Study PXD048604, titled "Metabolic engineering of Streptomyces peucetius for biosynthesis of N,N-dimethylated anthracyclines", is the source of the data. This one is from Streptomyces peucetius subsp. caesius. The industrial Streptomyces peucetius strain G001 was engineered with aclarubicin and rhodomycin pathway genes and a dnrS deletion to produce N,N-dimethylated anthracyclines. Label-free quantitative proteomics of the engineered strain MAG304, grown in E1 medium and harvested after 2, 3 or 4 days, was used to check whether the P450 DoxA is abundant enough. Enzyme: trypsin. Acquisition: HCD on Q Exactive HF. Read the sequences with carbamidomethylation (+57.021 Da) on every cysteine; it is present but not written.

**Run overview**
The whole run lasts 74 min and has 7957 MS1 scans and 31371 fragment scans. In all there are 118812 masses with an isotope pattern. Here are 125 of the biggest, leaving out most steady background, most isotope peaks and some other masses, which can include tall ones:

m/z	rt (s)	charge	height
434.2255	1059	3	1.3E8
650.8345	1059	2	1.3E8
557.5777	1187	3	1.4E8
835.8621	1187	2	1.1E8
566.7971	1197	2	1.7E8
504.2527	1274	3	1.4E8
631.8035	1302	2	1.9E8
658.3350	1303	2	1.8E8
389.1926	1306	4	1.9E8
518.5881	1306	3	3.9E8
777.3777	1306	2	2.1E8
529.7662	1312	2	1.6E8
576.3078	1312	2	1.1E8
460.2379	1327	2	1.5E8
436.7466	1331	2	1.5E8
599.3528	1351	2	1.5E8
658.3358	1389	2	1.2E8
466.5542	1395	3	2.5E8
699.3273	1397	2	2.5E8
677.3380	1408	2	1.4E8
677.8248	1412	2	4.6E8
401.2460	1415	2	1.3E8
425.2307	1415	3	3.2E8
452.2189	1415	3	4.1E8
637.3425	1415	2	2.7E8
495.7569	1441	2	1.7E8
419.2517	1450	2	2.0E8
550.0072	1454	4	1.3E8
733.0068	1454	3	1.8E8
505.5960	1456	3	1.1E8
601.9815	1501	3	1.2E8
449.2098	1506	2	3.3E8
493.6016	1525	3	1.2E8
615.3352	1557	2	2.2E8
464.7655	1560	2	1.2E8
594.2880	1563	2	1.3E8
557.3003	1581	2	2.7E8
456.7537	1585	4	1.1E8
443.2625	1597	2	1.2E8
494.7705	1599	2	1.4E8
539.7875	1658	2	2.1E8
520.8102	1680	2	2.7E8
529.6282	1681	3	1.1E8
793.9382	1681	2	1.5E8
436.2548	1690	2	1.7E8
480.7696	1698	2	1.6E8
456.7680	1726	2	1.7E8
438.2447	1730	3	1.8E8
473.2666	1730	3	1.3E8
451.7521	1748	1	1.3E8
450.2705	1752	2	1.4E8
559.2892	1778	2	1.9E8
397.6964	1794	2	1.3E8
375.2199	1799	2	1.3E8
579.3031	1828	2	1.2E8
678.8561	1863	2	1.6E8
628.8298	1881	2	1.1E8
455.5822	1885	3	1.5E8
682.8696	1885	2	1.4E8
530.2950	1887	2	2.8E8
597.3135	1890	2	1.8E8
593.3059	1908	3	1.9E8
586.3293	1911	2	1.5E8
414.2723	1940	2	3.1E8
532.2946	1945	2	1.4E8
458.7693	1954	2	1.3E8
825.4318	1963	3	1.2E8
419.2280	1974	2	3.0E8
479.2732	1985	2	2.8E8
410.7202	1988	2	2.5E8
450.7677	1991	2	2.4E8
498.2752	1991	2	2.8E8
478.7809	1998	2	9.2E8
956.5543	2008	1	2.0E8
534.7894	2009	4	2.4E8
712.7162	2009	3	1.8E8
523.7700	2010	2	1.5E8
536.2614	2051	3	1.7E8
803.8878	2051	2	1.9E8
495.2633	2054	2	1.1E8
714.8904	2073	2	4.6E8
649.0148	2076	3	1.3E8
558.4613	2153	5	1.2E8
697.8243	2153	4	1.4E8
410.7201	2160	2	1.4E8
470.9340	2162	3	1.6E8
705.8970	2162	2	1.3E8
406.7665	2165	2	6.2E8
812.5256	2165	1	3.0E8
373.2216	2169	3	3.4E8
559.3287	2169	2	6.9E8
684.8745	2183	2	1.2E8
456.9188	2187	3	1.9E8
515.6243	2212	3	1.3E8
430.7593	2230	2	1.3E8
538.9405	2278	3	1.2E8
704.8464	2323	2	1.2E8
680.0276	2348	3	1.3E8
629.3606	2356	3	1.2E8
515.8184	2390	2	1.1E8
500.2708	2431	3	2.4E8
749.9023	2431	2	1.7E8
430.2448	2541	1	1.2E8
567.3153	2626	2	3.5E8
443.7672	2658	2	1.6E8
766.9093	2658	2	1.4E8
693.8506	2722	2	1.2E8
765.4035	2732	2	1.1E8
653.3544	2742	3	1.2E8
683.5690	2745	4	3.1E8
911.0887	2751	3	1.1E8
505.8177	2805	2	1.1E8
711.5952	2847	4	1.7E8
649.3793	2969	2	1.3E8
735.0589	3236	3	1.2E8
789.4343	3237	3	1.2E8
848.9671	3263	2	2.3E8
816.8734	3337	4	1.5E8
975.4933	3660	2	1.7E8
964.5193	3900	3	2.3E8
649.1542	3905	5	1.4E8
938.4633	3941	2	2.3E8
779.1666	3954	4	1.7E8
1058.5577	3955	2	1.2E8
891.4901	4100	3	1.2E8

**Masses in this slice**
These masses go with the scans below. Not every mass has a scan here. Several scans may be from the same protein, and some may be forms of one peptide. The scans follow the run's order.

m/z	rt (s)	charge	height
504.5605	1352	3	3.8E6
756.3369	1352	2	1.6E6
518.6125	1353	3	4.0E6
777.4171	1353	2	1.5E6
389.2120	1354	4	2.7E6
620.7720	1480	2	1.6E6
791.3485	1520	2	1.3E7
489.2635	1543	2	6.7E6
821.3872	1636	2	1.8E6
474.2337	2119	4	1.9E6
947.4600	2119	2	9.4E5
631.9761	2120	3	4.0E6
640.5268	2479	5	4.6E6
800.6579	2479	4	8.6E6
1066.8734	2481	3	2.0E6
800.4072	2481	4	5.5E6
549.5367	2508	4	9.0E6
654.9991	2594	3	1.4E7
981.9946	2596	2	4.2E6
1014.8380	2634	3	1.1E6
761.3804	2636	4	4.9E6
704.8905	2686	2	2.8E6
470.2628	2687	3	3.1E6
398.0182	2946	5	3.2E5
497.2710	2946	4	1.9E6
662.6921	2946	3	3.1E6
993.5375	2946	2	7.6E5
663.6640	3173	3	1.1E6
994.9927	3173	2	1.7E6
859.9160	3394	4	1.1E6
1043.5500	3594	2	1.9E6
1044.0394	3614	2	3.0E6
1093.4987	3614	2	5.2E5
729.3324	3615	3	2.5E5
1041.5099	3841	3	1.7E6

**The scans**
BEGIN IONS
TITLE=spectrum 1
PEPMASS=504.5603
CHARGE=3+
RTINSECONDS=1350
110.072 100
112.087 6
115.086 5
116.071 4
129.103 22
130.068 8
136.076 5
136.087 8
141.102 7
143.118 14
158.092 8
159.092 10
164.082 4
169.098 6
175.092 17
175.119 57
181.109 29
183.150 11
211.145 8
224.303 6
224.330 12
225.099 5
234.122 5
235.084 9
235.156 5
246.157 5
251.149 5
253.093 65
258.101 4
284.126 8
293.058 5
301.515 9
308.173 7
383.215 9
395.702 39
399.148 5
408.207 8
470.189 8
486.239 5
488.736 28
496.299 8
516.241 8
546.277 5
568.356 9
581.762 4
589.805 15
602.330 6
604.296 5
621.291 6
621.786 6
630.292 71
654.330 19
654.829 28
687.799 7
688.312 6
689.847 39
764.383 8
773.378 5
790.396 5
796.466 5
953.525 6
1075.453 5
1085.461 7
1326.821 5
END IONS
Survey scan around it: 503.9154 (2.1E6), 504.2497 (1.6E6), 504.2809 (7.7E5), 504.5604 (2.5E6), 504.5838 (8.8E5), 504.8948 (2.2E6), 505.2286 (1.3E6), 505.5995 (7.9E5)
Fragment ions: 175.119 y1 +R, 790.396 y6, 395.702 y6^2+, 488.736 y8^2+ +AD, 581.762 y10^2+ +AD, 630.292 y11^2+ +P, 687.799 y12^2+ +D, 253.093 b2 +HD, 158.092 y1-NH3, 486.239 y4-NH3, 621.291 y11-H2O^2+, 235.084 b2-H2O, 225.099 a2, 141.102 int(PA-CO), 169.098 int(PA), 284.126 int(DPA), 470.189 int(PADAD), 110.072 imm. H, 112.087 imm. R-NH3, 159.092 imm. W
First choice: HDPADADWTGRDR
How sure: firm
Also possible: nothing close

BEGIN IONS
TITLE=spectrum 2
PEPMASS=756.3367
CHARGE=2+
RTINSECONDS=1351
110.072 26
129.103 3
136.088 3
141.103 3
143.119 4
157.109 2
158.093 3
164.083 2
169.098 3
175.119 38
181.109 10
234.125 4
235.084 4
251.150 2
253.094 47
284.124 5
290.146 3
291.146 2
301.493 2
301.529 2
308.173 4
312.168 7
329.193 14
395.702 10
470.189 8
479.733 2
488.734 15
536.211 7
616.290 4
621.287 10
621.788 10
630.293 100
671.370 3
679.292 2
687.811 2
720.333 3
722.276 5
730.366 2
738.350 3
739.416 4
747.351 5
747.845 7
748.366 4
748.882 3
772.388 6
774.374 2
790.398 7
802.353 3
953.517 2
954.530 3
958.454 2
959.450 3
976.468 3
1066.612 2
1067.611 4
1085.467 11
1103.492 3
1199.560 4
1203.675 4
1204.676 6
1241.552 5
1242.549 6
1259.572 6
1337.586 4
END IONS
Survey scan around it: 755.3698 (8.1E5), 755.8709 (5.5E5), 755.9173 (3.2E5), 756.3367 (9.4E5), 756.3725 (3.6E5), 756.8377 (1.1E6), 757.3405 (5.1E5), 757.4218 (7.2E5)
Same neutral mass as scan 1, at another charge and at about the same time. Shared peaks include scan 1's b2, y1, y6, y6^2+, y8^2+, y11^2+ and y12^2+.
Fragment ions: 175.119 y1 +R, 290.146 y2 +D, 790.398 y6, 395.702 y6^2+, 976.468 y8 +AD, 488.734 y8^2+, 1259.572 y11 +PAD, 630.293 y11^2+, 687.811 y12^2+ +D, 253.094 b2 +HD, 536.211 b5 +PAD, 722.276 b7 +AD, 157.109 y1-H2O, 158.093 y1-NH3, 772.388 y6-H2O, 958.454 y8-H2O, 479.733 y8-H2O^2+, 1242.549 y11-NH3, 621.287 y11-H2O^2+, 679.292 y12-NH3^2+, 235.084 b2-H2O, 141.103 int(PA-CO), 169.098 int(PA), 284.124 int(DPA), 470.189 int(PADAD), 110.072 imm. H, 621.788 y11-H2O^2+ 13C
First choice: HDPADADWTGRDR
How sure: firm
Also possible: nothing close

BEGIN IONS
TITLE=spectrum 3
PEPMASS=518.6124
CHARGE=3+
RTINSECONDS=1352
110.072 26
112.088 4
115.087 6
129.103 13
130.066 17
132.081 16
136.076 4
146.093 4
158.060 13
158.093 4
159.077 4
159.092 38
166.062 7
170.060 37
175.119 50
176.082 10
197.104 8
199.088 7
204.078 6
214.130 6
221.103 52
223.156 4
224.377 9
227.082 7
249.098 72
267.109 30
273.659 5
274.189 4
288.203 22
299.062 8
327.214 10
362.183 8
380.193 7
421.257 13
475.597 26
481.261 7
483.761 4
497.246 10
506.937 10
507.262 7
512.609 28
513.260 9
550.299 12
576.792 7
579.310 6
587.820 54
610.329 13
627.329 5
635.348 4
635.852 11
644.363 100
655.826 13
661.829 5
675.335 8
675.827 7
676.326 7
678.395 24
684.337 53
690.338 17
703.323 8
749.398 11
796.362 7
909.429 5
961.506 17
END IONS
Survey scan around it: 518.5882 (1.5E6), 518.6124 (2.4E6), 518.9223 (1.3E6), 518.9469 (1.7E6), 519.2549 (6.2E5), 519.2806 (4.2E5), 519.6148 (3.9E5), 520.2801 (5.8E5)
Fragment ions: 175.119 y1 +R, 274.189 y2 +V, 421.257 y3 +F, 550.299 y4 +E, 678.395 y5 +K, 961.506 y8 +PAD, 481.261 y8^2+, 587.820 y10^2+ +GR, 644.363 y11^2+ +L, 475.597 y12^3+ +H, 267.109 b2 +EH, 380.193 b3 +L, 158.093 y1-NH3, 579.310 y10-NH3^2+, 635.852 y11-NH3^2+, 249.098 b2-H2O, 362.183 b3-H2O, 512.609 precursor-H2O^3+, 214.130 int(GR), 327.214 int(LGR), 110.072 imm. H, 112.088 imm. R-NH3
First choice: EHLGRPADKEFVR
How sure: firm
Also possible: nothing close

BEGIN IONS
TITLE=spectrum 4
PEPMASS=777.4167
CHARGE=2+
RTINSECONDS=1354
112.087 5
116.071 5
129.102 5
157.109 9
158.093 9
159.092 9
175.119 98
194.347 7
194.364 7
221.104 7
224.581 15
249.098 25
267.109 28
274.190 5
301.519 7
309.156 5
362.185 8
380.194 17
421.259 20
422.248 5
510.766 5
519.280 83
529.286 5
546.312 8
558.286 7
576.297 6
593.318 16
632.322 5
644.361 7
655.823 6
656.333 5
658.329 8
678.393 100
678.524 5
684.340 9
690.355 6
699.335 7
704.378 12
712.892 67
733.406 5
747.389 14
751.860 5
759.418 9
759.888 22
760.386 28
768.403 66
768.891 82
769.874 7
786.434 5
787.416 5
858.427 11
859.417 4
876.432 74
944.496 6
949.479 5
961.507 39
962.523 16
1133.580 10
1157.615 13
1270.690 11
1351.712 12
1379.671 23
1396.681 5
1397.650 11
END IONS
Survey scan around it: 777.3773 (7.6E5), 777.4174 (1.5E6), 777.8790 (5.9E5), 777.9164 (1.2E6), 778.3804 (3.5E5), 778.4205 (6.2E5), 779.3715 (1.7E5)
The same neutral mass as scan 3, at another charge and at about the same time. Shared peaks include that scan's b2, b3, y1, y2, y3, y5, y8 and y11^2+.
Fragment ions: 175.119 y1 +R, 274.190 y2 +V, 421.259 y3 +F, 678.393 y5 +KE, 961.507 y8 +PAD, 644.361 y11^2+ +LGR, 712.892 y12^2+ +H, 267.109 b2 +EH, 380.194 b3 +L, 593.318 b5 +GR, 876.432 b8 +PAD, 1133.580 b10 +KE, 157.109 y1-H2O, 158.093 y1-NH3, 944.496 y8-NH3, 1157.615 y10-NH3, 1270.690 y11-NH3, 704.378 y12-NH3^2+, 249.098 b2-H2O, 362.185 b3-H2O, 576.297 b5-NH3, 858.427 b8-H2O, 859.417 b8-NH3, 558.286 b10-H2O^2+, 768.403 precursor-H2O^2+, 768.891 precursor-NH3^2+, 112.087 imm. R-NH3
First choice: EHLGRPADKEFVR
How sure: firm
Also possible: nothing close

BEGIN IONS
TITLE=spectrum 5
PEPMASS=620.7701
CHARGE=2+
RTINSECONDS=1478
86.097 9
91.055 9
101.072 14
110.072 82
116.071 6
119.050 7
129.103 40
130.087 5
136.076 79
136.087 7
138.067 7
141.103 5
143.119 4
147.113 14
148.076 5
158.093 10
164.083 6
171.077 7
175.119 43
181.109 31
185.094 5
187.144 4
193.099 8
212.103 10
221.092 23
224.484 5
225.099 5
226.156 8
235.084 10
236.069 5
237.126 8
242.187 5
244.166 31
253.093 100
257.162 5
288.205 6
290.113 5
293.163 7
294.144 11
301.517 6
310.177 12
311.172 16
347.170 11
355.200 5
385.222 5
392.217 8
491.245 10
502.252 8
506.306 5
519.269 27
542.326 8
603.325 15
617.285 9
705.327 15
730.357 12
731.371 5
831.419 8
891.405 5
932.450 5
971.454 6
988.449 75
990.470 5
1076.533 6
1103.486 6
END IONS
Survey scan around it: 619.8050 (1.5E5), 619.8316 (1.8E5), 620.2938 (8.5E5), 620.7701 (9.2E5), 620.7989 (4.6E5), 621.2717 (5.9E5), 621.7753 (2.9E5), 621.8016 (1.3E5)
Against scan 2, the neutral mass is about 271.13 Da lighter. Shared peaks include scan 2's b2 and y1. Moved by the same mass: that scan's y6 to 519.269 (y4 here), y8 to 705.327 (y6 here), y11 to 988.449 (y9 here).
Fragment ions: 175.119 y1 +R, 519.269 y4 +WTG, 705.327 y6 +AD, 891.405 y8 +AD, 988.449 y9 +P, 1103.486 y10 +D, 253.093 b2 +HD, 158.093 y1-NH3, 235.084 b2-H2O, 225.099 a2, 110.072 imm. H
First choice: HDPADADWTGR
How sure: firm
Also possible: nothing close

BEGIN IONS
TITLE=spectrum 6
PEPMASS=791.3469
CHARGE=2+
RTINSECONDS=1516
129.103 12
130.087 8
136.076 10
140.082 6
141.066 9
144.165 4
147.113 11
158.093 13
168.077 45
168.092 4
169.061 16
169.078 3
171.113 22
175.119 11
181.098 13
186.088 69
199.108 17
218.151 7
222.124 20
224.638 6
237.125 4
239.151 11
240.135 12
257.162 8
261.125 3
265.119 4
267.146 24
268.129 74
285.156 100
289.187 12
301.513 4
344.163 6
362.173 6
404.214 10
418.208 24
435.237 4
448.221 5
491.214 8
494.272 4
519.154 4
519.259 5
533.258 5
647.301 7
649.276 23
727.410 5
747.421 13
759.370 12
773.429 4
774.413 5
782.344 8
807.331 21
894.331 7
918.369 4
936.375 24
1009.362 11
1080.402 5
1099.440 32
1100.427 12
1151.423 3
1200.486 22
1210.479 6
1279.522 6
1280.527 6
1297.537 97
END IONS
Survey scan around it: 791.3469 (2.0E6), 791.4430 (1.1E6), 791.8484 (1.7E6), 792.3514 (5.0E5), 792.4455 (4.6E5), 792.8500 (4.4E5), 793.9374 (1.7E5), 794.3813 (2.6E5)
Fragment ions: 147.113 y1 +K, 218.151 y2 +A, 289.187 y3 +A, 404.214 y4 +D, 533.258 y5 +E, 647.301 y6 +N, 807.331 y7 +C, 936.375 y8 +E, 1099.440 y9 +Y, 1200.486 y10 +T, 1297.537 y11 +P, 649.276 y11^2+, 186.088 b2 +QG, 285.156 b3 +V, 129.103 y1-H2O, 130.087 y1-NH3, 1279.522 y11-H2O, 168.077 b2-H2O, 169.061 b2-NH3, 267.146 b3-H2O, 268.129 b3-NH3, 918.369 b8-NH3, 158.093 a2, 257.162 a3, 782.344 precursor-H2O^2+, 171.113 int(PT-CO), 181.098 int(PT-H2O), 199.108 int(PT), 237.125 int(TY-CO), 265.119 int(TY), 344.163 int(PTY-H2O), 362.173 int(PTY), 491.214 int(PTYE), 519.154 int(CNED), 136.076 imm. Y, 169.078 b2-H2O 13C, 1280.527 y11-H2O 13C
First choice: QGVPTYECNEDAAK
How sure: firm
Also possible: nothing close

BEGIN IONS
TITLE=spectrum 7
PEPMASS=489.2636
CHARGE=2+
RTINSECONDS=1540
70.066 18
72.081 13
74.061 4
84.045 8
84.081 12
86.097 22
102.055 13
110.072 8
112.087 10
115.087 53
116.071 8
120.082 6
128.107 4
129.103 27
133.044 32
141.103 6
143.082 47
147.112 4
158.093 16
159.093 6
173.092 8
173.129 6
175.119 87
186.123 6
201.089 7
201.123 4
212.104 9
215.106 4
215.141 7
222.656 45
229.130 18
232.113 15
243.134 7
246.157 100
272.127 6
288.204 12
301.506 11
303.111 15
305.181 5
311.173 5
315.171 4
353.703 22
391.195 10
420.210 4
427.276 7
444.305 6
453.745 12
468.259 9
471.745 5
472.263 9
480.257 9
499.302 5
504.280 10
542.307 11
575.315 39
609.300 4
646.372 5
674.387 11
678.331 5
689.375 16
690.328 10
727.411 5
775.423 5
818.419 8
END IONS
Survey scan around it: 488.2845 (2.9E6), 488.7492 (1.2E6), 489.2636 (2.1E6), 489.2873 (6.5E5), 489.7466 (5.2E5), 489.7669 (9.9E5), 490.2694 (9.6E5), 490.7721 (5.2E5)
Fragment ions: 175.119 y1 +R, 288.204 y2 +I, 444.305 y3 +R, 353.703 y5^2+ +FD, 453.745 y7^2+ +AE, 143.082 b2 +AA, 272.127 b3 +E, 690.328 b6 +FDR, 158.093 y1-NH3, 427.276 y3-NH3, 542.307 y4-NH3, 689.375 y5-NH3, 818.419 y6-NH3, 115.087 a2, 480.257 precursor-H2O^2+, 84.045 imm. E-H2O, 86.097 imm. L/I, 102.055 imm. E, 112.087 imm. R-NH3, 120.082 imm. F
First choice: AAEFDRIR
How sure: good
Also possible: nothing close
Looks chimeric with: AACVALTDR (2+), giving 303.111 b3, 391.195 y3, 504.280 y4, 575.315 y5, 674.387 y6

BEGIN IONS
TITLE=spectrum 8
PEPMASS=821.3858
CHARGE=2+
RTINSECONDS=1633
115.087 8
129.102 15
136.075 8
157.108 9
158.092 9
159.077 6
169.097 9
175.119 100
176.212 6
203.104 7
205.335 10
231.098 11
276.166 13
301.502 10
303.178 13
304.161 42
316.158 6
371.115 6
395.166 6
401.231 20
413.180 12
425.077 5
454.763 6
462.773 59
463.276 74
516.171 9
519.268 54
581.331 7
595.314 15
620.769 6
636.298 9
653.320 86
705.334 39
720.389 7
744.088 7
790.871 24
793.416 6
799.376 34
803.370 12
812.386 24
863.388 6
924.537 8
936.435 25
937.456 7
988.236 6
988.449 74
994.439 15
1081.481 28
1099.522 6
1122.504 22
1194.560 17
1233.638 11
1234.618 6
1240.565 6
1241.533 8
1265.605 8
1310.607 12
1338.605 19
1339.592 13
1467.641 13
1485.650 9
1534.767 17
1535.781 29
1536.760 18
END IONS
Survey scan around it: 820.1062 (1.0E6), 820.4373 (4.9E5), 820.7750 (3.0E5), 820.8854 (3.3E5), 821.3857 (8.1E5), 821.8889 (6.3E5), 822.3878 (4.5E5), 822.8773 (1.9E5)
Fragment ions: 175.119 y1 +R, 519.268 y4 +WTG, 705.334 y6 +AD, 988.449 y9 +PAD, 620.769 y11^2+ +HD, 401.231 b3 +LMR, 653.320 b5 +HD, 936.435 b8 +PAD, 1122.504 b10 +AD, 157.108 y1-H2O, 158.092 y1-NH3, 316.158 y3-NH3, 636.298 b5-NH3
First choice: LMRHDPADADWTGR with an M+1 precursor
How sure: fair
Also possible: nothing close

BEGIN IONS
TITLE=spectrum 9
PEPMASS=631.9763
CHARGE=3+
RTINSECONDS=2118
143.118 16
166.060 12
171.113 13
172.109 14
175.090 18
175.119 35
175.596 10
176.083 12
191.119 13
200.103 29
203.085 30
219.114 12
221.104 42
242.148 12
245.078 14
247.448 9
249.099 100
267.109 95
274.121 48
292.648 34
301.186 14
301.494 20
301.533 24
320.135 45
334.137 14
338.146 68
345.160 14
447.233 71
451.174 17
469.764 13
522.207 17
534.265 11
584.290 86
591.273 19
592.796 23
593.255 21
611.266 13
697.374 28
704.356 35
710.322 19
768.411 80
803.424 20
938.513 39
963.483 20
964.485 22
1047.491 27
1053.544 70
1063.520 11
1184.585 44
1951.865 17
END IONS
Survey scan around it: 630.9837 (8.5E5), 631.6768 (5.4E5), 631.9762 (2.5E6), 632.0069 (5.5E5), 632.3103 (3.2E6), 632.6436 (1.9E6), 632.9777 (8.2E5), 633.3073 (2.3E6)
Fragment ions: 175.119 y1 +R, 447.233 y4 +GNT, 584.290 y5 +H, 292.648 y5^2+, 697.374 y6 +L, 768.411 y7 +A, 938.513 y9 +GI, 469.764 y9^2+, 1053.544 y10 +N(+0.98), 1184.585 y11 +M, 592.796 y11^2+, 267.109 b2 +EH, 338.146 b3 +A, 611.266 b6 +MAA, 704.356 y14-H2O^2+, 249.099 b2-H2O, 320.135 b3-H2O, 451.174 b4-H2O, 593.255 b6-H2O, 143.118 int(AV-CO), 171.113 int(AV), 175.090 int(AM-CO), 203.085 int(AM), 242.148 int(AAV), 274.121 int(AMA), 345.160 int(AMAA)
First choice: EHAMAAVMN(+0.98)GIALHGNTR
How sure: good
Also possible: nothing close

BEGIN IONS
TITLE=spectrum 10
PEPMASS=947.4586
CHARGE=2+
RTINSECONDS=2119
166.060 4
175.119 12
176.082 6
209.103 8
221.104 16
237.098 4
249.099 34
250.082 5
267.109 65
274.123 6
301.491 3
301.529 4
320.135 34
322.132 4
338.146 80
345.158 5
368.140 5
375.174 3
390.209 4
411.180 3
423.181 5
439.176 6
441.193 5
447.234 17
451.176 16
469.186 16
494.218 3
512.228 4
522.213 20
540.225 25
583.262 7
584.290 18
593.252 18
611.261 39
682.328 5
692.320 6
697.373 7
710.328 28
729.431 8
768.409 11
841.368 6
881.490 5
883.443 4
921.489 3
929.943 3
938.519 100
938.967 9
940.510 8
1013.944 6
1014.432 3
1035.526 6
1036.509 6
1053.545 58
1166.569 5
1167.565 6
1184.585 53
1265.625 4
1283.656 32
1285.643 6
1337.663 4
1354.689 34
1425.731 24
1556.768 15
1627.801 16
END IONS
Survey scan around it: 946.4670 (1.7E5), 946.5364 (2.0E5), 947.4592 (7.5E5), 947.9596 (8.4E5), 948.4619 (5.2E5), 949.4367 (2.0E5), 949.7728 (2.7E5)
Same neutral mass as scan 9, in a different charge state and at about the same time. Shared peaks include that scan's y1, y4, y5, y6, y7, y9, y10 and y11.
Fragment ions: 175.119 y1 +R, 390.209 y3 +NT, 447.234 y4 +G, 584.290 y5 +H, 697.373 y6 +L, 768.409 y7 +A, 881.490 y8 +I, 938.519 y9 +G, 1053.545 y10 +N(+0.98), 1184.585 y11 +M, 1283.656 y12 +V, 1354.689 y13 +A, 1425.731 y14 +A, 1556.768 y15 +M, 1627.801 y16 +A, 267.109 b2 +EH, 338.146 b3 +A, 469.186 b4 +M, 540.225 b5 +A, 611.261 b6 +A, 710.328 b7 +V, 841.368 b8 +M, 921.489 y9-NH3, 1035.526 y10-H2O, 1036.509 y10-NH3, 1166.569 y11-H2O, 1167.565 y11-NH3, 1337.663 y13-NH3, 249.099 b2-H2O, 320.135 b3-H2O, 451.176 b4-H2O, 522.213 b5-H2O, 593.252 b6-H2O, 692.320 b7-H2O, 441.193 a4, 512.228 a5, 583.262 a6, 209.103 int(HA), 274.123 int(AMA), 345.158 int(AMAA), 411.180 int(HAMA)
First choice: EHAMAAVMN(+0.98)GIALHGNTR
How sure: firm
Also possible: nothing close

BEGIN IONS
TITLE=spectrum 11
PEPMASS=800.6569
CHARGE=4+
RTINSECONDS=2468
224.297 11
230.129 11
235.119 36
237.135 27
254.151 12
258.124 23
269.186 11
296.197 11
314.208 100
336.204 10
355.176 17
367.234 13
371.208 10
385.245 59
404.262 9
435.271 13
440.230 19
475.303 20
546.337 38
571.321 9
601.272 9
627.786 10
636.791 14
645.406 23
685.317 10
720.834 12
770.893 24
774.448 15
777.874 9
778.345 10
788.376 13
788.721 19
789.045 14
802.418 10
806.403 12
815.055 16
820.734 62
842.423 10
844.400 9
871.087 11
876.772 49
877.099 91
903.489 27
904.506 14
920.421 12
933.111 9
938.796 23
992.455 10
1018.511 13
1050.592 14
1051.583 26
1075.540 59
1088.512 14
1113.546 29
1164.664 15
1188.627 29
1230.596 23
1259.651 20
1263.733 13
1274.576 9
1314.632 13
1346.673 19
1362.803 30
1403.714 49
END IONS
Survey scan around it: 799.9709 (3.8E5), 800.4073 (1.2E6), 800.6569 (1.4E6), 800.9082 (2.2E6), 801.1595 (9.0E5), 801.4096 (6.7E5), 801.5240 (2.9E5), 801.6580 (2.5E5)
Fragment ions: 404.262 y3 +TKR, 475.303 y4 +A, 546.337 y5 +A, 645.406 y6 +V, 774.448 y7 +E, 903.489 y8 +E, 1018.511 y9 +D, 1075.540 y10 +G, 1188.627 y11 +L, 1259.651 y12 +A, 1346.673 y13 +S, 1403.714 y14 +G, 770.893 y15^2+ +H, 806.403 y16^2+ +A, 1113.546 y22^2+, 788.376 y23^3+ +H, 1230.596 y24^2+ +P, 820.734 y24^3+, 844.400 y25^3+ +A, 1314.632 y26^2+ +P, 876.772 y26^3+, 938.796 y27^3+ +W, 314.208 b3 +SII, 385.245 b4 +A, 571.321 b5 +W, 296.197 b3-H2O, 367.234 b4-H2O, 230.129 int(AW-CO), 235.119 int(PH), 258.124 int(AW), 355.176 int(AWP), 371.208 int(IAW), 877.099 y26^3+ 13C
First choice: SIIAWPAPHAQNTEAAHGSALGDEEVAATKR with an M+1 precursor
How sure: firm
Also possible: nothing close

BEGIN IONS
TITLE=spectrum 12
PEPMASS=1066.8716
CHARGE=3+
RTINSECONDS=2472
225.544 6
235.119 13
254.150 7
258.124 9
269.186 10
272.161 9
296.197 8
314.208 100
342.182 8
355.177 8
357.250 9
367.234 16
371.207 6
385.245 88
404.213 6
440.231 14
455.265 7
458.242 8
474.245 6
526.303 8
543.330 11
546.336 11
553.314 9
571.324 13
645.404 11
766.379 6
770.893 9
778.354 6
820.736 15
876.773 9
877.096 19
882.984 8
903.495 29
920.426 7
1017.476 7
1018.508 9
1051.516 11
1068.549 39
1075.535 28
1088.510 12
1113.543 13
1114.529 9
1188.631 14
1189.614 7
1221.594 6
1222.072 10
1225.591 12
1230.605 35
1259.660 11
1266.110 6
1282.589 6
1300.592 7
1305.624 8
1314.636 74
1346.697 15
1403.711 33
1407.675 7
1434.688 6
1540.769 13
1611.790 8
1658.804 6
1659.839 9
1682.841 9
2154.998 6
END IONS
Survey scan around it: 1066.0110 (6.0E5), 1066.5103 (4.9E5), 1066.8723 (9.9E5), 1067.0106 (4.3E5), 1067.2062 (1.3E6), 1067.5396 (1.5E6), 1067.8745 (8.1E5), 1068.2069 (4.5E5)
Fragment ions: 546.336 y5, 645.404 y6 +V, 903.495 y8 +EE, 1018.508 y9 +D, 1075.535 y10 +G, 1188.631 y11 +L, 1259.660 y12 +A, 1346.697 y13 +S, 1403.711 y14 +G, 1540.769 y15 +H, 770.893 y15^2+, 1611.790 y16 +A, 1682.841 y17 +A, 2154.998 y21, 1113.543 y22^2+ +A, 1230.605 y24^2+ +PH, 1266.110 y25^2+ +A, 1314.636 y26^2+ +P, 1407.675 y27^2+ +W, 314.208 b3 +SII, 385.245 b4 +A, 571.324 b5 +W, 1658.804 b16, 1221.594 y24-H2O^2+, 1222.072 y24-NH3^2+, 1305.624 y26-H2O^2+, 1434.688 y28-NH3^2+, 296.197 b3-H2O, 367.234 b4-H2O, 553.314 b5-H2O, 357.250 a4, 543.330 a5, 235.119 int(PH), 254.150 int(SAL-H2O), 258.124 int(AW), 272.161 int(SAL), 355.177 int(AWP), 371.207 int(IAW), 474.245 int(PAPHA)
First choice: SIIAWPAPHAQNTEAAHGSALGDEEVAATKR
How sure: firm
Also possible: nothing close

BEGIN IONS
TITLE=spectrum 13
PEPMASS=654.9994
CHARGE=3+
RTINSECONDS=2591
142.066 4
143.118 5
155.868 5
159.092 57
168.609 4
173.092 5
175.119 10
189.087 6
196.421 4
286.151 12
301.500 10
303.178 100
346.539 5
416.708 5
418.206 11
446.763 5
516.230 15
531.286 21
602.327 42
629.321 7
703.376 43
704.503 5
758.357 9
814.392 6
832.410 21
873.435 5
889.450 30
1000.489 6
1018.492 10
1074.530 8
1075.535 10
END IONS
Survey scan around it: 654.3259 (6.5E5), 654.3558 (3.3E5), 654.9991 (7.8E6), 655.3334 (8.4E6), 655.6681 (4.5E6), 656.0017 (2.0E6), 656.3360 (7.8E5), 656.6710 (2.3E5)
Fragment ions: 175.119 y1 +R, 303.178 y2 +Q, 418.206 y3 +D, 531.286 y4 +L, 602.327 y5 +A, 703.376 y6 +T, 889.450 y7 +W, 1018.492 y8 +E, 189.087 b2 +ST, 159.092 b3^2+ +K, 832.410 b8, 416.708 b8^2+, 1074.530 b10 +LE, 286.151 y2-NH3, 1000.489 y8-H2O, 814.392 b8-H2O, 173.092 int(TA), 516.230 int(PTTTD), 1075.535 b10 13C
First choice: STKPTTTDLEWTALDQR
How sure: firm
Also possible: nothing close

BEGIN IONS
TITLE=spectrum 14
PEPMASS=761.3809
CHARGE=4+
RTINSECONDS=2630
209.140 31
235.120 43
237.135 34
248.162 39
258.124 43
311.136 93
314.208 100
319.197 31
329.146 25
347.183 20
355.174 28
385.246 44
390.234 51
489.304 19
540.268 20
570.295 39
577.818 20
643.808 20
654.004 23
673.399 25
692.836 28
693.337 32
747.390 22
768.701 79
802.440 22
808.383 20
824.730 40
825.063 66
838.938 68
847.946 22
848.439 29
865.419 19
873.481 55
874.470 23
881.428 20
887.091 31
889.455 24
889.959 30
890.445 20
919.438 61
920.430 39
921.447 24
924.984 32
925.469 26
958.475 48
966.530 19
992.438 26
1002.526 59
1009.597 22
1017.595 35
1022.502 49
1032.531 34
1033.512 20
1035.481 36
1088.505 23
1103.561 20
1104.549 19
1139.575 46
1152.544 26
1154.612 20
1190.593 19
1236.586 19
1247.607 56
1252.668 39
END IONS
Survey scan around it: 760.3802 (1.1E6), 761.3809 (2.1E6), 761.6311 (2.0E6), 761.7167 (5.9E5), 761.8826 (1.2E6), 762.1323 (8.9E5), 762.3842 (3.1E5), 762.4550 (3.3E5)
Against scan 12, the neutral mass is about 156.10 Da lighter. Shared peaks include scan 12's b3 and b4. Shifted by that mass: scan 12's y5 to 390.234 (y4 here), y6 to 489.304 (y5 here), y8 to 747.390 (y7 here), y10 to 919.438 (y9 here), y11 to 1032.531 (y10 here).
Fragment ions: 248.162 y2 +TK, 319.197 y3 +A, 390.234 y4 +A, 489.304 y5 +V, 747.390 y7 +EE, 919.438 y9 +GD, 1032.531 y10 +L, 1103.561 y11 +A, 1190.593 y12 +S, 1247.607 y13 +G, 692.836 y14^2+ +H, 1035.481 y21^2+, 1152.544 y23^2+ +PH, 768.701 y23^3+, 1236.586 y25^2+ +PA, 824.730 y25^3+, 314.208 b3 +SII, 385.246 b4 +A, 1154.612 b11-H2O, 889.455 b17-H2O^2+, 355.174 int(AWP), 693.337 y14^2+ 13C, 825.063 y25^3+ 13C, 889.959 b17-H2O^2+ 13C
First choice: SIIAWPAPHAQNTEAAHGSALGDEEVAATK
How sure: good
Also possible: SIIAWPAPHAQNTEAAHGSALGEDEVAATK - speculative

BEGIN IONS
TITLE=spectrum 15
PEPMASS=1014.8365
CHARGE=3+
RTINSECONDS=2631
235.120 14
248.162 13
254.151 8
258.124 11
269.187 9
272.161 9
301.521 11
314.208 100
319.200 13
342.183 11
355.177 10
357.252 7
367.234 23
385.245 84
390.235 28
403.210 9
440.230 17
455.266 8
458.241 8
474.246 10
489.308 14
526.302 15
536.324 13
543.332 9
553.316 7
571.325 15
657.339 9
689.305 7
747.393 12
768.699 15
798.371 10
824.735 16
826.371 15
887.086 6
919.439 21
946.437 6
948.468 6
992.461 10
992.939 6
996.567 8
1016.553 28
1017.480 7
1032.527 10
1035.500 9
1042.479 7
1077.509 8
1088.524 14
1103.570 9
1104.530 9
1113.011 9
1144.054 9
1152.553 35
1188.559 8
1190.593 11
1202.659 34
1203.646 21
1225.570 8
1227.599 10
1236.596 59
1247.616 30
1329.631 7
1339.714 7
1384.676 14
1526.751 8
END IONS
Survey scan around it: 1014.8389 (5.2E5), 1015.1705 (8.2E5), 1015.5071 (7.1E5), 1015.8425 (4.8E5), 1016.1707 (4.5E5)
The same neutral mass as scan 14, at another charge and at about the same time. The peaks in common include that scan's y9, y10, y11, y12, y13, y21^2+, y23^2+ and y25^2+.
Fragment ions: 248.162 y2 +TK, 319.200 y3 +A, 390.235 y4 +A, 489.308 y5 +V, 747.393 y7 +EE, 919.439 y9 +GD, 1032.527 y10 +L, 1103.570 y11 +A, 1190.593 y12 +S, 1247.616 y13 +G, 1384.676 y14 +H, 1526.751 y16 +AA, 1035.500 y21^2+, 1152.553 y23^2+ +PH, 1236.596 y25^2+ +PA, 1329.631 y26^2+ +W, 314.208 b3 +SII, 385.245 b4 +A, 571.325 b5 +W, 1144.054 y23-NH3^2+, 1227.599 y25-H2O^2+, 367.234 b4-H2O, 553.316 b5-H2O, 357.252 a4, 543.332 a5, 235.120 int(PH), 254.151 int(SAL-H2O), 258.124 int(AW), 272.161 int(SAL), 355.177 int(AWP), 403.210 int(PAPH), 474.246 int(PAPHA)
First choice: SIIAWPAPHAQNTEAAHGSALGDEEVAATK
How sure: good
Also possible: SIIAWPAPHAQNTEAAHGSALGEDEVAATK - speculative

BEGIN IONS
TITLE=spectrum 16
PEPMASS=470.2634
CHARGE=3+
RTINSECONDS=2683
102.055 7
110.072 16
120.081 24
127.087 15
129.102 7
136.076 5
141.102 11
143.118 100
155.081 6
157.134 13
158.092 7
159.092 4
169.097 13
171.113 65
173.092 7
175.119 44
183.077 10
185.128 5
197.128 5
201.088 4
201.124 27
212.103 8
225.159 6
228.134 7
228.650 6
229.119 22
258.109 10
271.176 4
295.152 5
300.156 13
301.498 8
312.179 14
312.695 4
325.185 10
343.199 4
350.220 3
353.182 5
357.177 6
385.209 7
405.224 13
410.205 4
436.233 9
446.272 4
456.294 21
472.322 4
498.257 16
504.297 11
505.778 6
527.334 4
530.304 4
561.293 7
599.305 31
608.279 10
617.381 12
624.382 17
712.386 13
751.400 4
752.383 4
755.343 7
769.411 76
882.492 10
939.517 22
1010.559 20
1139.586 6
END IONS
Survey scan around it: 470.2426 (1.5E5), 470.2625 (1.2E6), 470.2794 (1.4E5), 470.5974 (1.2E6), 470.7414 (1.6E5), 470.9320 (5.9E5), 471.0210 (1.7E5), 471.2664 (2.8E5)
Fragment ions: 175.119 y1 +R, 312.179 y2 +H, 498.257 y3 +W, 599.305 y4 +T, 300.156 y4^2+, 712.386 y5 +L, 769.411 y6 +G, 385.209 y6^2+, 882.492 y7 +I, 939.517 y8 +G, 1010.559 y9 +A, 505.778 y9^2+, 1139.586 y10 +E, 171.113 b2 +VA, 158.092 y1-NH3, 295.152 y2-NH3, 751.400 y6-H2O, 752.383 y6-NH3, 561.293 y10-H2O^2+, 143.118 a2, 173.092 int(EA-CO), 183.077 int(EA-H2O), 201.088 int(EA), 201.124 int(VE-CO), 228.134 int(GIG), 229.119 int(VE), 258.109 int(EAG), 357.177 int(VEAG), 102.055 imm. E, 110.072 imm. H, 159.092 imm. W
First choice: VAVEAGIGLTWHR
How sure: firm
Also possible: nothing close

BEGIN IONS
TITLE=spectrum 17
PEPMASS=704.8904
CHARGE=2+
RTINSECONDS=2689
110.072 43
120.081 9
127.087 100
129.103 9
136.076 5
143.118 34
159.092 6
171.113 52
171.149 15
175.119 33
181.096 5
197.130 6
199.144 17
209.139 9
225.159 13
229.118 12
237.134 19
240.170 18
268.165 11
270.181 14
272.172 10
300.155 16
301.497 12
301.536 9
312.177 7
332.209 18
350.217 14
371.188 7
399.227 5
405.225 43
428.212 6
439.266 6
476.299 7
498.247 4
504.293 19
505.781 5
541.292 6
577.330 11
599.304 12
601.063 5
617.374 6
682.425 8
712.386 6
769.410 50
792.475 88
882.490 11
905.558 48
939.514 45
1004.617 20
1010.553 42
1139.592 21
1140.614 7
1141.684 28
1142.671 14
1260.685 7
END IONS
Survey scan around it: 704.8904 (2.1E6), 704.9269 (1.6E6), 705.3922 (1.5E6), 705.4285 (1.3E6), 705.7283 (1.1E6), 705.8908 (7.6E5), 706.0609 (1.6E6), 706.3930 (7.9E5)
Same neutral mass as scan 16, at another charge and at about the same time. Shared peaks include that scan's y4, y5, y6, y7, y8, y9, y9^2+ and y10.
Fragment ions: 175.119 y1 +R, 312.177 y2 +H, 599.304 y4 +TW, 712.386 y5 +L, 769.410 y6 +G, 882.490 y7 +I, 939.514 y8 +G, 1010.553 y9 +A, 505.781 y9^2+, 1139.592 y10 +E, 171.113 b2 +VA, 270.181 b3 +V, 399.227 b4 +E, 143.118 a2, 229.118 int(VE), 300.155 int(AVE), 110.072 imm. H, 159.092 imm. W
First choice: VAVEAGIGLTWHR
How sure: firm
Also possible: nothing close

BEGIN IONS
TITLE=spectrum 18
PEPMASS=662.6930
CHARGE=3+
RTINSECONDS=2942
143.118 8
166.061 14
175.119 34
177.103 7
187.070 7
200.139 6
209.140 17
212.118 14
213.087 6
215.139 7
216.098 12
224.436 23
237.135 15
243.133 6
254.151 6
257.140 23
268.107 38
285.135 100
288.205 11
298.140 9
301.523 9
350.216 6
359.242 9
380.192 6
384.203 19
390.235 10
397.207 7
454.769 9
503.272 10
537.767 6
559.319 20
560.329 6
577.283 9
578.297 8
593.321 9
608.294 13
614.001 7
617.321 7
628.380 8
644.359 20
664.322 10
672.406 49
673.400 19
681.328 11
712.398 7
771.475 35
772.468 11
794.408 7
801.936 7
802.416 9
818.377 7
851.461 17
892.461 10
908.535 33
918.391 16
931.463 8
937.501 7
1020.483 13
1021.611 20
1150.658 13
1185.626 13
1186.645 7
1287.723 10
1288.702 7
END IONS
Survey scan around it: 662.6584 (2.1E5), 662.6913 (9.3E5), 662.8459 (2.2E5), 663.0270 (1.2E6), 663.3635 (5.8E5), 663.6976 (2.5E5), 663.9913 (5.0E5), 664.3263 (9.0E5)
Fragment ions: 175.119 y1 +R, 359.242 y3 +LA, 559.319 y5 +AE, 672.406 y6 +L, 771.475 y7 +V, 908.535 y8 +H, 454.769 y8^2+, 1021.611 y9 +L, 1150.658 y10 +E, 1287.723 y11 +H, 644.359 y11^2+, 801.936 y14^2+ +ESV, 851.461 y15^2+ +V, 285.135 b2 +FH, 384.203 b3 +V, 608.294 b10^2+, 681.328 b6-H2O, 257.140 a2, 209.140 int(HV-CO), 215.139 int(EL-CO), 237.135 int(HV), 243.133 int(EL), 350.216 int(LHV), 380.192 int(HEL)
First choice: FHVESVHELHVLAELAR
How sure: firm
Also possible: nothing close

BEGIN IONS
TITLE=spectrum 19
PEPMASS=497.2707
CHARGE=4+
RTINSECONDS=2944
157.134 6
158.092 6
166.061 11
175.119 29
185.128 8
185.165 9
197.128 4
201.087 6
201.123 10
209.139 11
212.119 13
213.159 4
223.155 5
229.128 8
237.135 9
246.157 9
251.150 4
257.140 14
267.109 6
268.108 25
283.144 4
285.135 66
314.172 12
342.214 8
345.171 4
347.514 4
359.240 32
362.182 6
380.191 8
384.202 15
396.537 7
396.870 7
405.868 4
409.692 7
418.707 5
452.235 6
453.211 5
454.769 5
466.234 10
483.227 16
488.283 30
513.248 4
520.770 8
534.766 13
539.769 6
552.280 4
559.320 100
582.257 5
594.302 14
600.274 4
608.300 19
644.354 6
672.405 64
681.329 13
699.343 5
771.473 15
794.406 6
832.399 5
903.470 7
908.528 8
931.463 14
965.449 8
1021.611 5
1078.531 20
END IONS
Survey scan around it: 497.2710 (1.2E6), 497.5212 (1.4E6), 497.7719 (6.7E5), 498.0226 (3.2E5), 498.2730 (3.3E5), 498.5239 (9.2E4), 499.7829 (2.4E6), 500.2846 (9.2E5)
The same neutral mass as scan 18, in a different charge state and at about the same time. The peaks in common include scan 18's y1, y3, y5, y6, y7, y8, y8^2+ and y9.
Fragment ions: 175.119 y1 +R, 246.157 y2 +A, 359.240 y3 +L, 488.283 y4 +E, 559.320 y5 +A, 672.405 y6 +L, 771.473 y7 +V, 908.528 y8 +H, 454.769 y8^2+, 1021.611 y9 +L, 285.135 b2 +FH, 384.202 b3 +V, 513.248 b4 +E, 600.274 b5 +S, 699.343 b6 +V, 418.707 b7^2+ +H, 965.449 b8 +E, 483.227 b8^2+, 1078.531 b9 +L, 539.769 b9^2+, 608.300 b10^2+ +H, 405.868 b10^3+, 158.092 y1-NH3, 229.128 y2-NH3, 342.214 y3-NH3, 681.329 b6-H2O, 257.140 a2, 157.134 int(LA-CO), 185.128 int(LA), 185.165 int(VL-CO), 201.087 int(AE), 209.139 int(HV-CO), 213.159 int(VL), 223.155 int(LH-CO), 237.135 int(HV), 251.150 int(LH), 267.109 int(HE), 314.172 int(LAE), 362.182 int(HEL-H2O), 380.191 int(HEL), 453.211 int(HVES)
First choice: FHVESVHELHVLAELAR
How sure: firm
Also possible: nothing close

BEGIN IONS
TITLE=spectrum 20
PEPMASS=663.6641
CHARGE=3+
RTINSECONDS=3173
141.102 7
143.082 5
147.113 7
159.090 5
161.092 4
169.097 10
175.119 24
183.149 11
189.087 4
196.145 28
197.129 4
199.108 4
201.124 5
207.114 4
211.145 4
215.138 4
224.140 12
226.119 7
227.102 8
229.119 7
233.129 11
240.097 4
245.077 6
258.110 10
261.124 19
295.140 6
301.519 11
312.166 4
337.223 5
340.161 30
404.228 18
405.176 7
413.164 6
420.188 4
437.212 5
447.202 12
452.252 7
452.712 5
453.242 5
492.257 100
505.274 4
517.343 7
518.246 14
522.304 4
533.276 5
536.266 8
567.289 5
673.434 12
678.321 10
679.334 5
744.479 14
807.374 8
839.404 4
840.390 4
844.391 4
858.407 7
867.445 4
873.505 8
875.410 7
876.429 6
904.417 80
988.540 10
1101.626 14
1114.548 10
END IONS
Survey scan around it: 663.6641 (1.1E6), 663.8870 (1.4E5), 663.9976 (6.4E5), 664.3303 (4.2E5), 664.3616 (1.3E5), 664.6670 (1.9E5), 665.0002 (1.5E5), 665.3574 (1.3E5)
Fragment ions: 175.119 y1 +R, 492.257 y4 +PYG, 678.321 y6 +AD, 904.417 y8 +PE, 452.712 y8^2+, 1114.548 y10 +PL, 189.087 b2 +TS, 295.140 y5-H2O^2+, 258.110 b3-H2O, 405.176 b4-H2O, 858.407 b9-NH3, 161.092 a2, 141.102 int(PA-CO), 169.097 int(PA), 183.149 int(LP-CO), 199.108 int(PE-CO), 211.145 int(LP), 226.119 int(PAG), 227.102 int(PE), 233.129 int(PY-CO), 261.124 int(PY), 340.161 int(PAGN), 413.164 int(PEAD), 437.212 int(PAGNP)
First choice: TSSFLPAGNPLPEADPYGR
How sure: good
Also possible: nothing close

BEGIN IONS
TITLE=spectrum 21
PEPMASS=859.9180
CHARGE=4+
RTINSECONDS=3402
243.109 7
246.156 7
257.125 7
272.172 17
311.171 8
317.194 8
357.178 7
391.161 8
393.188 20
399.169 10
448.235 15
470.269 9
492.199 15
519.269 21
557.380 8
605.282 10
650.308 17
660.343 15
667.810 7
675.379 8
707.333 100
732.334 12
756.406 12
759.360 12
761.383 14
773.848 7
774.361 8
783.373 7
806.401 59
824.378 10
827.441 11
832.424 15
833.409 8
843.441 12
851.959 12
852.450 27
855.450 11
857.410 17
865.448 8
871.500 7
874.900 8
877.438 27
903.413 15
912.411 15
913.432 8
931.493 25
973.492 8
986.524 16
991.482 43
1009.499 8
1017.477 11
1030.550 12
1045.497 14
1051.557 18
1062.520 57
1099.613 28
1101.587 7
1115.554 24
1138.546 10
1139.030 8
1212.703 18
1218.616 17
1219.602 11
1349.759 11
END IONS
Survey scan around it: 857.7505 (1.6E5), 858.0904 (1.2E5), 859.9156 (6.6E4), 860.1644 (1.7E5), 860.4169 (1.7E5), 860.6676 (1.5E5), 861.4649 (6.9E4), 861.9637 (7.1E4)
Fragment ions: 246.156 y2 +AR, 317.194 y3 +A, 448.235 y4 +M, 519.269 y5 +A, 650.308 y6 +M, 707.333 y7 +G, 806.401 y8 +V, 877.438 y9 +A, 991.482 y10 +N, 1062.520 y11 +A, 1218.616 y13 +GV, 393.188 b4, 667.810 b13^2+, 732.334 b14^2+ +E, 912.411 b18^2+, 1017.477 b20^2+ +PL, 1138.546 b23^2+ +GQG, 759.360 b23^3+, 1045.497 y11-NH3, 773.848 b15-H2O^2+, 824.378 b16-H2O^2+, 874.900 b17-H2O^2+, 903.413 b18-H2O^2+, 243.109 int(GQG), 257.125 int(ANA), 357.178 int(TTGP)
First choice: TPGHPEYGHTTGVETTTGPLGQGVANAVGMAMAAR
How sure: firm
Also possible: nothing close

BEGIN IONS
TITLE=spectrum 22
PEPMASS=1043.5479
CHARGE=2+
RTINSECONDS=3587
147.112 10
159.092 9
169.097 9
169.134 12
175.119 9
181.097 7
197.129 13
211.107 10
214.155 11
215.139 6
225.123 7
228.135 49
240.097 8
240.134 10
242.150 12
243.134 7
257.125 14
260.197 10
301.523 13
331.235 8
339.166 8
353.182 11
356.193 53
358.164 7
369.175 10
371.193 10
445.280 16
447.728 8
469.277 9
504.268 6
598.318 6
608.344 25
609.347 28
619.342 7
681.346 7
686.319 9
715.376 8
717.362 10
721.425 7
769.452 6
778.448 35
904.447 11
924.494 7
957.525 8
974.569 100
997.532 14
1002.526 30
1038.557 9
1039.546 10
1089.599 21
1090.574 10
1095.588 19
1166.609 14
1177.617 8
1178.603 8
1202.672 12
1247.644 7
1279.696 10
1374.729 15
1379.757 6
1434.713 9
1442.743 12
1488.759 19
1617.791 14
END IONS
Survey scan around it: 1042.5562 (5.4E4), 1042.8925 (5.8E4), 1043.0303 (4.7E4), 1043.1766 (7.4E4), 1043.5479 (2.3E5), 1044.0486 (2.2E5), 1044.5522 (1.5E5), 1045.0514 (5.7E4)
Fragment ions: 147.112 y1 +K, 260.197 y2 +L, 331.235 y3 +A, 445.280 y4 +N, 608.344 y5 +Y, 721.425 y6 +L, 778.448 y7 +G, 974.569 y9 +PV, 1089.599 y10 +D, 1202.672 y11 +L, 1374.729 y13 +GD, 1488.759 y14 +N, 1617.791 y15 +E, 228.135 b2 +VQ, 356.193 b3 +Q, 469.277 b4 +L, 598.318 b5 +E, 957.525 y9-NH3, 211.107 b2-NH3, 339.166 b3-NH3, 169.134 int(PV-CO), 197.129 int(PV), 214.155 int(QL-CO), 215.139 int(LE-CO), 225.123 int(LE-H2O), 242.150 int(QL), 243.134 int(LE), 257.125 int(QQ), 353.182 int(QLE-H2O), 369.175 int(DPVG), 371.193 int(QLE)
First choice: VQQLENGDLDPVGLYNALK
How sure: firm
Also possible: nothing close

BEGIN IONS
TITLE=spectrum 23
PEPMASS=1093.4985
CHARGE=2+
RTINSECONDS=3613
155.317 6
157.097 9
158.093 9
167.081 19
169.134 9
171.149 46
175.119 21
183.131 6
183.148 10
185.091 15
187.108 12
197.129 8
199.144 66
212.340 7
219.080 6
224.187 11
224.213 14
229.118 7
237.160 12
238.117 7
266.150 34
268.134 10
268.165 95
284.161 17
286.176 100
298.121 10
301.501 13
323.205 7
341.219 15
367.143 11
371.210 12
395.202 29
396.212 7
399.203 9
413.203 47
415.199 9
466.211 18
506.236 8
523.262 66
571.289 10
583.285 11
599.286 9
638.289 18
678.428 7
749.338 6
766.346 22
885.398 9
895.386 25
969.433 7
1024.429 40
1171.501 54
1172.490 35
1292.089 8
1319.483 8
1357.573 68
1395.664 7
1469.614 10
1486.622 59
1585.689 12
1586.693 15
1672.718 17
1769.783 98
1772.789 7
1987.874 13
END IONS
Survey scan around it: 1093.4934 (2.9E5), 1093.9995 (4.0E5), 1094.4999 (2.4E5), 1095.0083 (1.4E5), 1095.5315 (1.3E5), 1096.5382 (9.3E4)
Fragment ions: 175.119 y1 +R, 395.202 y3 +GY, 523.262 y4 +Q, 638.289 y5 +D, 766.346 y6 +Q, 895.386 y7 +E, 1024.429 y8 +E, 1171.501 y9 +F, 1357.573 y10 +W, 1486.622 y11 +E, 1585.689 y12 +V, 1672.718 y13 +S, 1769.783 y14 +P, 885.398 y14^2+, 199.144 b2 +VV, 286.176 b3 +S, 158.093 y1-NH3, 506.236 y4-NH3, 268.165 b3-H2O, 399.203 b4-H2O, 583.285 b6-H2O, 171.149 a2, 157.097 int(PS-CO), 167.081 int(PS-H2O), 185.091 int(PS), 187.108 int(VS), 219.080 int(SM), 229.118 int(VE), 266.150 int(PSV-H2O), 284.161 int(PSV), 413.203 int(PSVE), 415.199 int(VEW), 599.286 int(PSVEW), 1586.693 y12 13C
First choice: VVSMPSVEWFEEQDQGYR
How sure: firm
Also possible: nothing close

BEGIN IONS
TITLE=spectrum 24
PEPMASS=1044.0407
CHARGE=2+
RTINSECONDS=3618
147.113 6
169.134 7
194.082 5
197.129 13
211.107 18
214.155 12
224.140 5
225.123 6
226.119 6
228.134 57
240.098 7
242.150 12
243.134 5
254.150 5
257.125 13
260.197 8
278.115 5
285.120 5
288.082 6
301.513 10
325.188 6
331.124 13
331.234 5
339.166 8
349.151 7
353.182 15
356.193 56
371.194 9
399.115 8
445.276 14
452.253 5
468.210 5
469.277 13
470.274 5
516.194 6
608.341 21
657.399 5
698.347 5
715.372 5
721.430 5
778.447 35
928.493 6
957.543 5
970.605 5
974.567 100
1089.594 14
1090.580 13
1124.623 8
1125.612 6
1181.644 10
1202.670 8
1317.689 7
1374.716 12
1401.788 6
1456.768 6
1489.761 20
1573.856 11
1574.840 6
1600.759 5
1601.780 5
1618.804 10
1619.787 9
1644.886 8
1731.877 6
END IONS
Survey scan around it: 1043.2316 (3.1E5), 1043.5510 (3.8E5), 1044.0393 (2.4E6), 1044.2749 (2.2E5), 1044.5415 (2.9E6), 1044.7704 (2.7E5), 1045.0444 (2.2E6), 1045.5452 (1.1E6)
Against scan 22, the neutral mass is about 0.99 Da heavier. Shared peaks include scan 22's y4, y5, y6, y7, y9, y10, y11 and y13. Shifted by that mass: that scan's y14 to 1489.761, y15 to 1618.804.
Fragment ions: 147.113 y1 +K, 260.197 y2 +L, 331.234 y3 +A, 445.276 y4 +N, 608.341 y5 +Y, 721.430 y6 +L, 778.447 y7 +G, 974.567 y9 +PV, 1089.594 y10 +D, 1202.670 y11 +L, 1374.716 y13 +GD, 1489.761 y14 +N(+0.98), 1618.804 y15 +E, 1731.877 y16 +L, 228.134 b2 +VQ, 356.193 b3 +Q, 469.277 b4 +L, 957.543 y9-NH3, 1601.780 y15-NH3, 211.107 b2-NH3, 339.166 b3-NH3, 452.253 b4-NH3, 169.134 int(PV-CO), 197.129 int(PV), 214.155 int(QL-CO), 225.123 int(LE-H2O), 242.150 int(QL), 243.134 int(LE), 254.150 int(PVG), 257.125 int(QQ), 278.115 int(YN), 288.082 int(N(+0.98)GD), 349.151 int(YNA), 353.182 int(QLE-H2O), 371.194 int(QLE)
First choice: VQQLEN(+0.98)GDLDPVGLYNALK
How sure: firm
Also possible: nothing close

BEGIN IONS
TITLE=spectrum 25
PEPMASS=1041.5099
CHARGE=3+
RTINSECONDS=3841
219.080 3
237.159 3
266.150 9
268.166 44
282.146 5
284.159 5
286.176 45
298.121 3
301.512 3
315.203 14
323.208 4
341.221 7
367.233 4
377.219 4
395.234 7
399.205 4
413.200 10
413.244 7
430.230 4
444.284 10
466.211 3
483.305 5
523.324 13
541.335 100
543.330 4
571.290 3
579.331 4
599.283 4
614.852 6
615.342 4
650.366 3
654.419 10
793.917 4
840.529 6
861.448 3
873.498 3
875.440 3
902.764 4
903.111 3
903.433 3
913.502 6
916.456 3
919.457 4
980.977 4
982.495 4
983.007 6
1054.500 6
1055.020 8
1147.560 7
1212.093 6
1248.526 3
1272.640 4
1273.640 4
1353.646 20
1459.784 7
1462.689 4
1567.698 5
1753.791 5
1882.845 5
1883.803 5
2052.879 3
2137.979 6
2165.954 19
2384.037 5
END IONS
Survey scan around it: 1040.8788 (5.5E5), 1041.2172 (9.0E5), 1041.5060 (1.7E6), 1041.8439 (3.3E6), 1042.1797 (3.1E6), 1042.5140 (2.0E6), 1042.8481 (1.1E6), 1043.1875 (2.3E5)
Compared with scan 23, this peptide measures about 936.53 Da heavier. The peaks in common include scan 23's b3. Moved by the same mass, divided by the ion's charge: that scan's y4 to 1459.784 (y13 here), y14^2+ to 1353.646 (y23^2+ here).
Fragment ions: 444.284 y4, 541.335 y5 +P, 654.419 y6 +L, 840.529 y8 +SV, 1459.784 y13, 916.456 y16^2+ +EQD, 980.977 y17^2+ +E, 1054.500 y18^2+ +F, 1147.560 y19^2+ +W, 1212.093 y20^2+ +E, 1353.646 y23^2+ +PSV, 1462.689 y25^2+ +SM, 286.176 b3 +VVS, 523.324 y5-H2O, 268.166 b3-H2O, 399.205 b4-H2O, 219.080 int(SM), 266.150 int(PSV-H2O), 282.146 int(PPS), 284.159 int(PSV), 599.283 int(PSVEW)
First choice: VVSMPSVEWFEEQDQGYRDSVLPPSLK
How sure: firm
Also possible: nothing close

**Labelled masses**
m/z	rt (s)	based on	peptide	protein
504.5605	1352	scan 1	HDPADADWTGRDR	tkt
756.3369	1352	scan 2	HDPADADWTGRDR	tkt
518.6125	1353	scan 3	EHLGRPADKEFVR	-
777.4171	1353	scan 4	EHLGRPADKEFVR	-
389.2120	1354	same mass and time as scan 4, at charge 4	EHLGRPADKEFVR	-
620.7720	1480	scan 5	HDPADADWTGR	tkt
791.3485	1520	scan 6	QGVPTYECNEDAAK	tkt
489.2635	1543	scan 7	AAEFDRIR	tkt
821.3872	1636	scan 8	LMRHDPADADWTGR with an M+1 precursor (uncertain)	tkt, if the peptide is right
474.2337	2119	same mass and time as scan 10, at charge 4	EHAMAAVMN(+0.98)GIALHGNTR	tkt
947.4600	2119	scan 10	EHAMAAVMN(+0.98)GIALHGNTR	tkt
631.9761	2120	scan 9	EHAMAAVMN(+0.98)GIALHGNTR	tkt
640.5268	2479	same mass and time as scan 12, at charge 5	SIIAWPAPHAQNTEAAHGSALGDEEVAATKR	tkt
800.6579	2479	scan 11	SIIAWPAPHAQNTEAAHGSALGDEEVAATKR with an M+1 precursor	tkt
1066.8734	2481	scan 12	SIIAWPAPHAQNTEAAHGSALGDEEVAATKR	tkt
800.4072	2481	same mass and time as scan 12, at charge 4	SIIAWPAPHAQNTEAAHGSALGDEEVAATKR	tkt
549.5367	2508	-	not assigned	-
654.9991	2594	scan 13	STKPTTTDLEWTALDQR	tkt
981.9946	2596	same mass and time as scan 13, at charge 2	STKPTTTDLEWTALDQR	tkt
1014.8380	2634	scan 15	SIIAWPAPHAQNTEAAHGSALGDEEVAATK	tkt
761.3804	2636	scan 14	SIIAWPAPHAQNTEAAHGSALGDEEVAATK	tkt
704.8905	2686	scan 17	VAVEAGIGLTWHR	tkt
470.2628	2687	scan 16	VAVEAGIGLTWHR	tkt
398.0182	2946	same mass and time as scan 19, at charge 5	FHVESVHELHVLAELAR	-
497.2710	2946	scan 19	FHVESVHELHVLAELAR	-
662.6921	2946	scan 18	FHVESVHELHVLAELAR	-
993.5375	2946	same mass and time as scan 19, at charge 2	FHVESVHELHVLAELAR	-
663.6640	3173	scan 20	TSSFLPAGNPLPEADPYGR	tkt
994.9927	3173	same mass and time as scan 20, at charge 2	TSSFLPAGNPLPEADPYGR	tkt
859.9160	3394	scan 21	TPGHPEYGHTTGVETTTGPLGQGVANAVGMAMAAR	tkt
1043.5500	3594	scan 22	VQQLENGDLDPVGLYNALK	tkt
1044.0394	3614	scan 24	VQQLEN(+0.98)GDLDPVGLYNALK	tkt
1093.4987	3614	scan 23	VVSMPSVEWFEEQDQGYR	tkt
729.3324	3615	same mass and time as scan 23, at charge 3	VVSMPSVEWFEEQDQGYR	tkt
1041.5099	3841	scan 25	VVSMPSVEWFEEQDQGYRDSVLPPSLK	tkt

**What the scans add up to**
- Scans 1, 2, 5, 6, 7, 9, 10, 11, 12, 13, 14, 15, 16, 17, 20, 21, 22, 23, 24 and 25: 14 peptides of Transketolase (tkt, A0ABY6I696). These scans cover residues 2-18, 59-71, 109-143, 230-248, 264-294, 343-350, 409-427, 435-452, 551-564, 607-633 and 636-648 of its 695 residues. Scan 8 may belong here too.